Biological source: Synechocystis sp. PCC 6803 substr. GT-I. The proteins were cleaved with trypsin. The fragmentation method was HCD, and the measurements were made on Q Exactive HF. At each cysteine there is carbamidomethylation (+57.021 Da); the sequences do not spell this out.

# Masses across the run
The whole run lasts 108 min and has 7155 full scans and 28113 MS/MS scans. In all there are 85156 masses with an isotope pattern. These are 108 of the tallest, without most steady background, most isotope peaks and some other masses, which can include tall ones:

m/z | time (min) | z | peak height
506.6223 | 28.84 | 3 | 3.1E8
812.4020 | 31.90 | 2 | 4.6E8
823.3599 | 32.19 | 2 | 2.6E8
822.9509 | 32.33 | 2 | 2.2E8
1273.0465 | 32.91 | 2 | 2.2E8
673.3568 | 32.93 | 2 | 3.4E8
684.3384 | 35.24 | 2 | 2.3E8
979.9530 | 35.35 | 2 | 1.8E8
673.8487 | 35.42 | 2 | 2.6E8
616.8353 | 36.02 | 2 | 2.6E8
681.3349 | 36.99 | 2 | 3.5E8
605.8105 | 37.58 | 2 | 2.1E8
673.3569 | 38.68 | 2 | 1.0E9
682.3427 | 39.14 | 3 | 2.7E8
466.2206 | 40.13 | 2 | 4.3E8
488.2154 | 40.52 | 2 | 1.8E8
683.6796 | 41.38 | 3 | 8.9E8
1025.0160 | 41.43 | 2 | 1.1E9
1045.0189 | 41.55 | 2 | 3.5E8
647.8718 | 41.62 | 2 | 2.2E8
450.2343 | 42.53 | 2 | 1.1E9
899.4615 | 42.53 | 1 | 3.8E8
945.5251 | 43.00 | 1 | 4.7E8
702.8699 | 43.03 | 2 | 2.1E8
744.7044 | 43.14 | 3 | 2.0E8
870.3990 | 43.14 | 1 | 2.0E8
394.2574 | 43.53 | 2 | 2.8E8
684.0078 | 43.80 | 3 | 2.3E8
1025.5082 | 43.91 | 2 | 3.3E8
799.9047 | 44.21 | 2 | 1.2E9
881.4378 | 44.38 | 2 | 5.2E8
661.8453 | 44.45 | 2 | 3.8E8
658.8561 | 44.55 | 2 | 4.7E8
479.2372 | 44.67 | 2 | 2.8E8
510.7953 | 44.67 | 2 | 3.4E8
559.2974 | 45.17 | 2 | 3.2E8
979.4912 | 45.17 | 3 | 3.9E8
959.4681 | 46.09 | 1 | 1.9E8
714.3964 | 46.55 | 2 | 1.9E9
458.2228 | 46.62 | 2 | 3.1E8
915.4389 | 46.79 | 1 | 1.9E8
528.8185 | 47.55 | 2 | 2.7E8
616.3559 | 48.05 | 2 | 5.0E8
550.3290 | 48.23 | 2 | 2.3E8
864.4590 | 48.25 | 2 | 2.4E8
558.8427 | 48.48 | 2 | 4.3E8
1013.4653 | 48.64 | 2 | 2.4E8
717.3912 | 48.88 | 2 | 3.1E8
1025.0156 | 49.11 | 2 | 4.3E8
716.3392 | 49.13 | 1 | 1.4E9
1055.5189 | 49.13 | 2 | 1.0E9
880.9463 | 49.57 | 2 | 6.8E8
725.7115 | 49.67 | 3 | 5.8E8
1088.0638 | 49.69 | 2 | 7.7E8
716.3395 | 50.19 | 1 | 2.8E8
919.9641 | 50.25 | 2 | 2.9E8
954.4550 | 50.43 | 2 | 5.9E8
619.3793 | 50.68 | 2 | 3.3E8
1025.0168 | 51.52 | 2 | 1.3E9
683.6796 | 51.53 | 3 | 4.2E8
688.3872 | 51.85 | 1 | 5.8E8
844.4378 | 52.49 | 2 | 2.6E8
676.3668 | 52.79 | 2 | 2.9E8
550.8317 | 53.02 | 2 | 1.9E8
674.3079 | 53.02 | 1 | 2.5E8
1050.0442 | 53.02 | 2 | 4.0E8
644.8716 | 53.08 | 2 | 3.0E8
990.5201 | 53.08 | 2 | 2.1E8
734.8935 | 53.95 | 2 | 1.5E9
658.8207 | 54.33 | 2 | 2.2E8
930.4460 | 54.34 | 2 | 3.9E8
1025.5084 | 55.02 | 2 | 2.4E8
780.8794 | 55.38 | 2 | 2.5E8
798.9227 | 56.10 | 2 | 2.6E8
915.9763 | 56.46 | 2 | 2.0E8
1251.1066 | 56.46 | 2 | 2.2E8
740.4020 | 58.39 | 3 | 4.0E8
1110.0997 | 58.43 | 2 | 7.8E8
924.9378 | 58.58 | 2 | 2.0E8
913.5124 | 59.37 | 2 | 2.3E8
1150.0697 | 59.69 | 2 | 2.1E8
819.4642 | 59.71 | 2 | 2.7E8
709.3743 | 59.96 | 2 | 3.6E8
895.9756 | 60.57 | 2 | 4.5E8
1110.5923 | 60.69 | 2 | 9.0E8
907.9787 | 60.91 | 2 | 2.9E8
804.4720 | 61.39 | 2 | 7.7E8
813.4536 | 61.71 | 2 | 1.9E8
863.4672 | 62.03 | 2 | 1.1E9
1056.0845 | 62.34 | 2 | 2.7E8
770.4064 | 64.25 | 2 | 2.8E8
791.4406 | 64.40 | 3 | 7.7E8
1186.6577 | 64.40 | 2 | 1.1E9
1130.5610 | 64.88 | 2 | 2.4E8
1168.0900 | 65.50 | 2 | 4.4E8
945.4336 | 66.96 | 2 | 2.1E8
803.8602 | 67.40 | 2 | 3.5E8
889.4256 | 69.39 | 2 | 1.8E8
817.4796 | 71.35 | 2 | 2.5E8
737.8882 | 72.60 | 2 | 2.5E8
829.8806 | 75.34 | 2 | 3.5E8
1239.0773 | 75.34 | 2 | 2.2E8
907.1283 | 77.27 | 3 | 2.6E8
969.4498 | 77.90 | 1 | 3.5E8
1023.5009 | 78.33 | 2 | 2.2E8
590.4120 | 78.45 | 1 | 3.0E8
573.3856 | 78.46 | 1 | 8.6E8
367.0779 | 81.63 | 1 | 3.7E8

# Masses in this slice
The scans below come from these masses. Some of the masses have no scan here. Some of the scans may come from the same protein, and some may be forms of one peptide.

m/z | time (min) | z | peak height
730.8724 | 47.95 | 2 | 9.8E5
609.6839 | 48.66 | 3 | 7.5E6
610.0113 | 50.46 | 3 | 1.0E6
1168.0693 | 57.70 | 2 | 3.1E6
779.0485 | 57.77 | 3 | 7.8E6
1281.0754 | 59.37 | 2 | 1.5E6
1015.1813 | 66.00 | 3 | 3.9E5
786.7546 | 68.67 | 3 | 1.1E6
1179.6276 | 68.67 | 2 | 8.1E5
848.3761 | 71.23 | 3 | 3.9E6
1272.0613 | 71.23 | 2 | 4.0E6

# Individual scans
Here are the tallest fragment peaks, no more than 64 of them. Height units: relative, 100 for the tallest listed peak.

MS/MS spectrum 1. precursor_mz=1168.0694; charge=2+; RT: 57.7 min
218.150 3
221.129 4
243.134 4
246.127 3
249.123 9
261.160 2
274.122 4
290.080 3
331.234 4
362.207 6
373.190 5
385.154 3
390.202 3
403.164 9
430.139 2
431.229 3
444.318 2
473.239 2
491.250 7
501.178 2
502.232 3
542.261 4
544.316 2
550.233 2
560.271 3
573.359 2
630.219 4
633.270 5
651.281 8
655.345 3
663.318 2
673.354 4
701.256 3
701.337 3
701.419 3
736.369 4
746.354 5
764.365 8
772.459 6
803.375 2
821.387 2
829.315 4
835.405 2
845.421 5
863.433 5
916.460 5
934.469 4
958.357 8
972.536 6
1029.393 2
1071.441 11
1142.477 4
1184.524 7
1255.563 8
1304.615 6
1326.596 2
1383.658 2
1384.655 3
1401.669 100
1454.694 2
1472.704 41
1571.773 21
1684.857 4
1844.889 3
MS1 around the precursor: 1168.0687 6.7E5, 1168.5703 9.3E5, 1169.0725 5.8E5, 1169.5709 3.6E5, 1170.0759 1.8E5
Top candidate: TFLECIVAPGCDAEAQEILAK
ID confidence: secure, 99%
Could also be: nothing close
Protein: Bifunctional purine biosynthesis protein PurH (purH, P74741)
Explained peaks: 218.150 y2, 331.234 y3, 444.318 y4, 573.359 y5, 701.419 y6, 772.459 y7, 972.536 y9, 1304.615 y12, 1401.669 y13, 701.337 y13++, 1472.704 y14, 1571.773 y15, 1684.857 y16, 1844.889 y17, 249.123 b2, 362.207 b3, 491.250 b4, 651.281 b5, 764.365 b6, 863.433 b7, 934.469 b8, 1383.658 y13-H2O, 1454.694 y14-H2O, 473.239 b4-H2O, 633.270 b5-H2O, 746.354 b6-H2O, 845.421 b7-H2O, 916.460 b8-H2O, 221.129 a2, 736.369 a6, 243.134 internal LE, 246.127 internal CI-CO, 261.160 internal FL, 274.122 internal CI, 290.080 internal EC, 373.190 internal CIV, 385.154 internal LEC-H2O, 390.202 internal FLE, 403.164 internal LEC, 430.139 internal PGCD, 501.178 internal PGCDA, 502.232 internal ECIV, 550.233 internal FLEC, 630.219 internal PGCDAE, 1384.655 y13-H2O M+1

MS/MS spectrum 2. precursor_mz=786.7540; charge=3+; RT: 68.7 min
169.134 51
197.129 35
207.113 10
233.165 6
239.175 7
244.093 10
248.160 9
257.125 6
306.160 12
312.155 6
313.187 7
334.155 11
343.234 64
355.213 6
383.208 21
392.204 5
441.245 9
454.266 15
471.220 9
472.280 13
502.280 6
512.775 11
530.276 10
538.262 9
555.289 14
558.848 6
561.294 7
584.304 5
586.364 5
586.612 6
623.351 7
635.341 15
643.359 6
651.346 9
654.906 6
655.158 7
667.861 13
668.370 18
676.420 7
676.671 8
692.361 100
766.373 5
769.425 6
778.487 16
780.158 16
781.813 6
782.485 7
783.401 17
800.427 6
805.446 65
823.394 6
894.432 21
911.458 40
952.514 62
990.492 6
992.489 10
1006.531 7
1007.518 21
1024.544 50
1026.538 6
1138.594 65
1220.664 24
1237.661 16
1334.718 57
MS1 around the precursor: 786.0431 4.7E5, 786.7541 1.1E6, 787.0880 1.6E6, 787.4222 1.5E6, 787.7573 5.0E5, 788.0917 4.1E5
Top candidate: LAQQNLDQLPVWFLGYEPVK
ID confidence: secure, 99%
Could also be: nothing close
Protein: Slr0818 protein (slr0818, P74054)
Explained peaks: 343.234 y3, 472.280 y4, 635.341 y5, 692.361 y6, 805.446 y7, 952.514 y8, 1138.594 y9, 1237.661 y10, 1334.718 y11, 667.861 y11++, 313.187 b3, 441.245 b4, 555.289 b5, 668.370 b6, 783.401 b7, 911.458 b8, 1024.544 b9, 1220.664 b11, 454.266 y4-H2O, 538.262 b5-NH3, 651.346 b6-NH3, 766.373 b7-NH3, 894.432 b8-NH3, 1006.531 b9-H2O, 1007.518 b9-NH3, 169.134 internal PV-CO, 197.129 internal PV, 244.093 internal DQ, 257.125 internal QQ, 306.160 internal WF-CO, 334.155 internal WF, 383.208 internal PVW, 471.220 internal QNLD, 530.276 internal PVWF, 643.359 internal PVWFL

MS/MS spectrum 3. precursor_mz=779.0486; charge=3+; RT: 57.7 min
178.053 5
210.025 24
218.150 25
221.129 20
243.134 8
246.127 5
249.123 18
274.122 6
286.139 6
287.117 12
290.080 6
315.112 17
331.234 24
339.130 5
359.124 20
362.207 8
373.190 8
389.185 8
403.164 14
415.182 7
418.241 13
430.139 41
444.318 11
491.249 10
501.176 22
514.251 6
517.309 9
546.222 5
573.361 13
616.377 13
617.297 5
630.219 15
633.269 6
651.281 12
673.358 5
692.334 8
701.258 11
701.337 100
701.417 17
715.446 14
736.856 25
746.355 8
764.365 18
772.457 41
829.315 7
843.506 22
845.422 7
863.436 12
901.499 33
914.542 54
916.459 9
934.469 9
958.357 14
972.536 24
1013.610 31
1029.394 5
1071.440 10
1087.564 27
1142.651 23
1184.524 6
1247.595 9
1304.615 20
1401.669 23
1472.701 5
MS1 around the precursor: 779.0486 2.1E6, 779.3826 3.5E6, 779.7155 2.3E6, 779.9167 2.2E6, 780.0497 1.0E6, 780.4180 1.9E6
The same neutral mass as scan 1, in a different charge state and at about the same time. Shared peaks include that scan's y5, y6, y7, y9, y12, y13, y13++ and y14.
Top candidate: TFLECIVAPGCDAEAQEILAK
ID confidence: secure, 99%
Could also be: nothing close
Protein: Bifunctional purine biosynthesis protein PurH (purH, P74741)
Explained peaks: 218.150 y2, 331.234 y3, 444.318 y4, 573.361 y5, 701.417 y6, 772.457 y7, 901.499 y8, 972.536 y9, 1087.564 y10, 1247.595 y11, 1304.615 y12, 1401.669 y13, 701.337 y13++, 1472.701 y14, 736.856 y14++, 249.123 b2, 362.207 b3, 491.249 b4, 651.281 b5, 764.365 b6, 863.436 b7, 934.469 b8, 692.334 y13-H2O++, 633.269 b5-H2O, 746.355 b6-H2O, 845.422 b7-H2O, 916.459 b8-H2O, 221.129 a2, 243.134 internal LE, 246.127 internal CI-CO, 274.122 internal CI, 290.080 internal EC, 315.112 internal PGC, 373.190 internal CIV, 403.164 internal LEC, 430.139 internal PGCD, 501.176 internal PGCDA, 630.219 internal PGCDAE

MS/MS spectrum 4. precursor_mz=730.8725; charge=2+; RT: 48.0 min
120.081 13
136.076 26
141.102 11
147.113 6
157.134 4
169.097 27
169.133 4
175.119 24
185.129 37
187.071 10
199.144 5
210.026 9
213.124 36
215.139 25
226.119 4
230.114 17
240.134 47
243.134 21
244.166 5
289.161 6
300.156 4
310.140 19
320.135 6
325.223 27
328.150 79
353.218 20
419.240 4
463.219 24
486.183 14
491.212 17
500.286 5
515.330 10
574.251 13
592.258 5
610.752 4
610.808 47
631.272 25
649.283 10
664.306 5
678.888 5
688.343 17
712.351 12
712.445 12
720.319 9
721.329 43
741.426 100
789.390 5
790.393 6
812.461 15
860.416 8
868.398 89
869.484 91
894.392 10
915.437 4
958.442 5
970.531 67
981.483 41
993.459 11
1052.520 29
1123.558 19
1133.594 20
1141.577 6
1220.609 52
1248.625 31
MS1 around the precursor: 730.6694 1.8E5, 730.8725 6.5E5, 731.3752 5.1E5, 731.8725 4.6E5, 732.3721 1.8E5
Top candidate: [Delta:H(2)C(2)]-VSDYTGAPEILGGR
ID confidence: probable, 85%
Could also be: something unlisted [outside chance, 15%]
Protein: Bifunctional purine biosynthesis protein PurH (purH, P74741)
Explained peaks: 175.119 y1, 289.161 y3, 515.330 y5, 741.426 y7, 812.461 y8, 869.484 y9, 970.531 y10, 1133.594 y11, 1248.625 y12, 213.124 b2, 328.150 b3, 491.212 b4, 592.258 b5, 649.283 b6, 720.319 b7, 310.140 b3-H2O, 574.251 b5-H2O, 631.272 b6-H2O, 185.129 a2, 300.156 a3, 463.219 a4, 141.102 internal AP-CO, 169.097 internal AP, 215.139 internal EI-CO, 226.119 internal GAP, 230.114 internal TGA, 243.134 internal EI, 136.076 imm(Y)

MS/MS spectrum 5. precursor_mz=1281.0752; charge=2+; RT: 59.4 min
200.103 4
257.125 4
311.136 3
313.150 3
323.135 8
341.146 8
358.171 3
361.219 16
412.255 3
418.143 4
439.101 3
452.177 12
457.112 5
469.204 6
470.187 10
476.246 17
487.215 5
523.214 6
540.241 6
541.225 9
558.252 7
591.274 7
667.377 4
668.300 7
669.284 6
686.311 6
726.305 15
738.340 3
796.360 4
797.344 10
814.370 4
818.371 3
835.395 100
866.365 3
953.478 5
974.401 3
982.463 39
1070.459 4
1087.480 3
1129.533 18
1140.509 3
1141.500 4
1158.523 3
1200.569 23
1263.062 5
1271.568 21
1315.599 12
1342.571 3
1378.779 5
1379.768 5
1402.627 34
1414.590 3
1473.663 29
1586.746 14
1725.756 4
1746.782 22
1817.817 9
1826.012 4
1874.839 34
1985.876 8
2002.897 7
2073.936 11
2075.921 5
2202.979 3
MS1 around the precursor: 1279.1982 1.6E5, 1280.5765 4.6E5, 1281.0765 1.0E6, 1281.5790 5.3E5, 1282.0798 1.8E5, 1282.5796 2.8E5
Top candidate: QAGTEAQGACLASDAFFPFDDSVR via the M+1 peak
ID confidence: secure, 99%
Could also be: nothing close
Protein: Bifunctional purine biosynthesis protein PurH (purH, P74741)
Explained peaks: 361.219 y3, 476.246 y4, 591.274 y5, 738.340 y6, 835.395 y7, 982.463 y8, 1129.533 y9, 1200.569 y10, 1315.599 y11, 1402.627 y12, 1473.663 y13, 1586.746 y14, 1746.782 y15, 1817.817 y16, 1874.839 y17, 2002.897 y18, 2073.936 y19, 2202.979 y20, 200.103 b2, 257.125 b3, 358.171 b4, 487.215 b5, 558.252 b6, 686.311 b7, 814.370 b9, 974.401 b10, 1087.480 b11, 1158.523 b12, 1725.756 b17, 818.371 y7-NH3, 1985.876 y18-NH3, 341.146 b4-NH3, 469.204 b5-H2O, 470.187 b5-NH3, 540.241 b6-H2O, 541.225 b6-NH3, 668.300 b7-H2O, 669.284 b7-NH3, 726.305 b8-NH3, 796.360 b9-H2O, 797.344 b9-NH3, 1070.459 b11-NH3, 1140.509 b12-H2O, 1141.500 b12-NH3, 1342.571 b14-H2O, 1414.590 b15-NH3, 1271.568 parent-H2O++

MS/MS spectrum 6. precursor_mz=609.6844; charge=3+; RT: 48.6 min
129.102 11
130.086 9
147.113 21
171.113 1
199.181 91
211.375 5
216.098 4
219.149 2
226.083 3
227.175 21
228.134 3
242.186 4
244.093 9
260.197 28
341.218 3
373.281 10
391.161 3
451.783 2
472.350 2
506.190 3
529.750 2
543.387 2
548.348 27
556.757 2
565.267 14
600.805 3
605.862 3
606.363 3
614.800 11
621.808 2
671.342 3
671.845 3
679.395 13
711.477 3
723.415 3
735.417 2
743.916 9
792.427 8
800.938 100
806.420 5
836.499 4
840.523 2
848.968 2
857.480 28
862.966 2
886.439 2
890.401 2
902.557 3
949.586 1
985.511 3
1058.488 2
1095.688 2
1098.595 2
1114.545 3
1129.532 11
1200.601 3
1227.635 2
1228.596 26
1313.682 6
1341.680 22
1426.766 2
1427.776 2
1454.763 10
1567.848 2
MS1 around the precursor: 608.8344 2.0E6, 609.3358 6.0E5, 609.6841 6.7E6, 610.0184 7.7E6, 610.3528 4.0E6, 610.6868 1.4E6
Top candidate: IINEFDVREPAAVILK
ID confidence: secure, 99%
Could also be: nothing close
Protein: Bifunctional purine biosynthesis protein PurH (purH, P74741)
Explained peaks: 147.113 y1, 260.197 y2, 373.281 y3, 472.350 y4, 543.387 y5, 711.477 y7, 840.523 y8, 1095.688 y10, 548.348 y10++, 605.862 y11++, 679.395 y12++, 743.916 y13++, 800.938 y14++, 857.480 y15++, 227.175 b2, 341.218 b3, 1454.763 b13, 1567.848 b14, 129.102 y1-H2O, 130.086 y1-NH3, 242.186 y2-H2O, 792.427 y14-NH3++, 848.968 y15-NH3++, 199.181 a2, 1426.766 a13, 171.113 internal AV, 216.098 internal NE-CO, 226.083 internal NE-H2O, 228.134 internal IN, 244.093 internal NE, 391.161 internal NEF, 506.190 internal NEFD, 606.363 y11++ M+1, 1427.776 a13 M+1

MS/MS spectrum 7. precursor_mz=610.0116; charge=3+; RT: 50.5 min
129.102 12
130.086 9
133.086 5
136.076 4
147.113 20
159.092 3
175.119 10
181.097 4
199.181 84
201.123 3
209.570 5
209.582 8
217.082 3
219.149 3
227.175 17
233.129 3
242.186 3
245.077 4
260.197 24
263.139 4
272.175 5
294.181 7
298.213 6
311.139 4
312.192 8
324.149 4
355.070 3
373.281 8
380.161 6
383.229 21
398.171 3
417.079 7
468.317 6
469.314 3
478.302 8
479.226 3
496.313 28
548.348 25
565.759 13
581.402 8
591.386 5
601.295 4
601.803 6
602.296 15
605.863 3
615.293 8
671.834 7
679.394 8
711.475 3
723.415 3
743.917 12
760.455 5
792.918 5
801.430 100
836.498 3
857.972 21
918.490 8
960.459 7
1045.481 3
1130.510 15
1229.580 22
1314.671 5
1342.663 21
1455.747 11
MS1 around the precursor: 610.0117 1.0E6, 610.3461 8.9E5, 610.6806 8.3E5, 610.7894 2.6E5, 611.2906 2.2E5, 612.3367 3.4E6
Relative to scan 6, this peptide measures about 0.98 Da heavier. Shared peaks include scan 6's y1, y2, y3, y7, y10++, y11++, y12++ and y13++. Moved by the same mass, divided by the ion's charge: scan 6's b13 to 1455.747, y14++ to 801.430, y15++ to 857.972.
Top candidate: IIN[Deamidated]EFDVREPAAVILK
ID confidence: secure, 99%
Could also be: nothing close
Protein: Bifunctional purine biosynthesis protein PurH (purH, P74741)
Explained peaks: 147.113 y1, 260.197 y2, 373.281 y3, 711.475 y7, 548.348 y10++, 605.863 y11++, 679.394 y12++, 743.917 y13++, 801.430 y14++, 857.972 y15++, 227.175 b2, 1455.747 b13, 129.102 y1-H2O, 130.086 y1-NH3, 242.186 y2-H2O, 792.918 y14-NH3++, 199.181 a2, 217.082 internal N[Deamidated]E-CO, 245.077 internal N[Deamidated]E

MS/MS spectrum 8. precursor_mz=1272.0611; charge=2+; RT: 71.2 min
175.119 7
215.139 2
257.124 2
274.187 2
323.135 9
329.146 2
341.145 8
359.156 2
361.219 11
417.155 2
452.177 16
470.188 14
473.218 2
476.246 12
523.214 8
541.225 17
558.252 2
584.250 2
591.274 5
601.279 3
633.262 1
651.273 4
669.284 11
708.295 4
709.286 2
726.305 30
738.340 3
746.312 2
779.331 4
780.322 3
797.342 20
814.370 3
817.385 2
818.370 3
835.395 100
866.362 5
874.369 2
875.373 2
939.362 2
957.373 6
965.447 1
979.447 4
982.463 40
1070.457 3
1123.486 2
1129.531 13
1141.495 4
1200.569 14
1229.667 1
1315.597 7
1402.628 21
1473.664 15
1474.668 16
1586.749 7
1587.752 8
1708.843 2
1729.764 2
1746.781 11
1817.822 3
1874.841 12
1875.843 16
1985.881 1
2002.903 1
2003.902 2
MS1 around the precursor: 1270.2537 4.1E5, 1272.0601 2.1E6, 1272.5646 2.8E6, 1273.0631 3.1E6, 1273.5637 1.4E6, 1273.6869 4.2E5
Top candidate: [Gln->pyro-Glu]-QAGTEAQGACLASDAFFPFDDSVR
ID confidence: secure, 99%
Could also be: nothing close
Protein: Bifunctional purine biosynthesis protein PurH (purH, P74741)
Explained peaks: 175.119 y1, 274.187 y2, 361.219 y3, 476.246 y4, 591.274 y5, 738.340 y6, 835.395 y7, 982.463 y8, 1129.531 y9, 1200.569 y10, 1315.597 y11, 1402.628 y12, 1473.664 y13, 1586.749 y14, 1746.781 y15, 1817.822 y16, 1874.841 y17, 2002.903 y18, 341.145 b4, 470.188 b5, 541.225 b6, 669.284 b7, 726.305 b8, 797.342 b9, 957.373 b10, 1070.457 b11, 1141.495 b12, 817.385 y7-H2O, 818.370 y7-NH3, 1729.764 y15-NH3, 1985.881 y18-NH3, 323.135 b4-H2O, 452.177 b5-H2O, 523.214 b6-H2O, 651.273 b7-H2O, 708.295 b8-H2O, 779.331 b9-H2O, 780.322 b9-NH3, 939.362 b10-H2O, 1123.486 b12-H2O, 257.124 internal AQG, 329.146 internal EAQ, 359.156 internal AGTE, 417.155 internal QGAC, 1474.668 y13 M+1, 1587.752 y14 M+1, 1875.843 y17 M+1, 2003.902 y18 M+1

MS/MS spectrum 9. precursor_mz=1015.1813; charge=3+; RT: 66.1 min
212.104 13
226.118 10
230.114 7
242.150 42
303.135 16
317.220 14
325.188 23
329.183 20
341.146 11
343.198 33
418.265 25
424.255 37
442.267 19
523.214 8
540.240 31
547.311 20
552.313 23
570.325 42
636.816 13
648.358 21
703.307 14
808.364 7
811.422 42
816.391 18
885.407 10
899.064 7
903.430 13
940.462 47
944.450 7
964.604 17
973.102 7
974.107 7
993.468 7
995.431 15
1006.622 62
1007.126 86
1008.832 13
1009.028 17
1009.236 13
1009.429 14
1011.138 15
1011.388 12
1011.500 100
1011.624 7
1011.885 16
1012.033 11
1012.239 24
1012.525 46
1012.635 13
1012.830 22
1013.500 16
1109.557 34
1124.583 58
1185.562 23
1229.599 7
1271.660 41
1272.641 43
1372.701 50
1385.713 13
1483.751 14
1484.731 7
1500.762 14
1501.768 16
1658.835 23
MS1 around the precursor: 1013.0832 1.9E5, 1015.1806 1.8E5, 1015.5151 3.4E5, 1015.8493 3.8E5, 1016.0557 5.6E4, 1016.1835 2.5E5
Top candidate: LQTVQPQDAQYLSAQTFLAEYTETLGK
ID confidence: secure, 99%
Could also be: nothing close
Protein: Slr0818 protein (slr0818, P74054)
Explained peaks: 317.220 y3, 418.265 y4, 547.311 y5, 648.358 y6, 811.422 y7, 940.462 y8, 1011.500 y9, 1124.583 y10, 1271.660 y11, 1372.701 y12, 1500.762 y13, 1658.835 y15, 242.150 b2, 343.198 b3, 442.267 b4, 570.325 b5, 1109.557 b10, 1385.713 b12, 325.188 b3-H2O, 424.255 b4-H2O, 552.313 b5-H2O, 212.104 internal QT-H2O, 226.118 internal QP, 230.114 internal QT, 329.183 internal QTV, 341.146 internal PQD, 540.240 internal PQDAQ, 703.307 internal PQDAQY, 1501.768 y13 M+1

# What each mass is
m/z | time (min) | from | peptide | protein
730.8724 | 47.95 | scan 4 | [Delta:H(2)C(2)]-VSDYTGAPEILGGR | purH
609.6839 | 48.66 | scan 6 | IINEFDVREPAAVILK | purH
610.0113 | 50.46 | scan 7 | IIN[Deamidated]EFDVREPAAVILK | purH
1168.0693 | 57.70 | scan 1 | TFLECIVAPGCDAEAQEILAK | purH
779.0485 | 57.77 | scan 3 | TFLECIVAPGCDAEAQEILAK | purH
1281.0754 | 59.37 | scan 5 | QAGTEAQGACLASDAFFPFDDSVR via the M+1 peak | purH
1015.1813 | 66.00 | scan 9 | LQTVQPQDAQYLSAQTFLAEYTETLGK | Slr0818 protein (P74054)
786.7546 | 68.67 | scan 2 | LAQQNLDQLPVWFLGYEPVK | Slr0818 protein (P74054)
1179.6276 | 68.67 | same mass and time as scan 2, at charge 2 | LAQQNLDQLPVWFLGYEPVK | Slr0818 protein (P74054)
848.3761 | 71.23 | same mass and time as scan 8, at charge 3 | [Gln->pyro-Glu]-QAGTEAQGACLASDAFFPFDDSVR | purH
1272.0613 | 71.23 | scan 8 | [Gln->pyro-Glu]-QAGTEAQGACLASDAFFPFDDSVR | purH

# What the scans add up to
- Scans 1, 3, 4, 5, 6, 7 and 8: 4 peptides of Bifunctional purine biosynthesis protein PurH (purH, P74741). These scans cover residues 50-63, 259-274, 324-344 and 445-468 of its 511 residues.
- Scans 2 and 9: 2 peptides of Slr0818 protein (slr0818, P74054). These scans cover residues 170-189 and 346-372 of its 451 residues.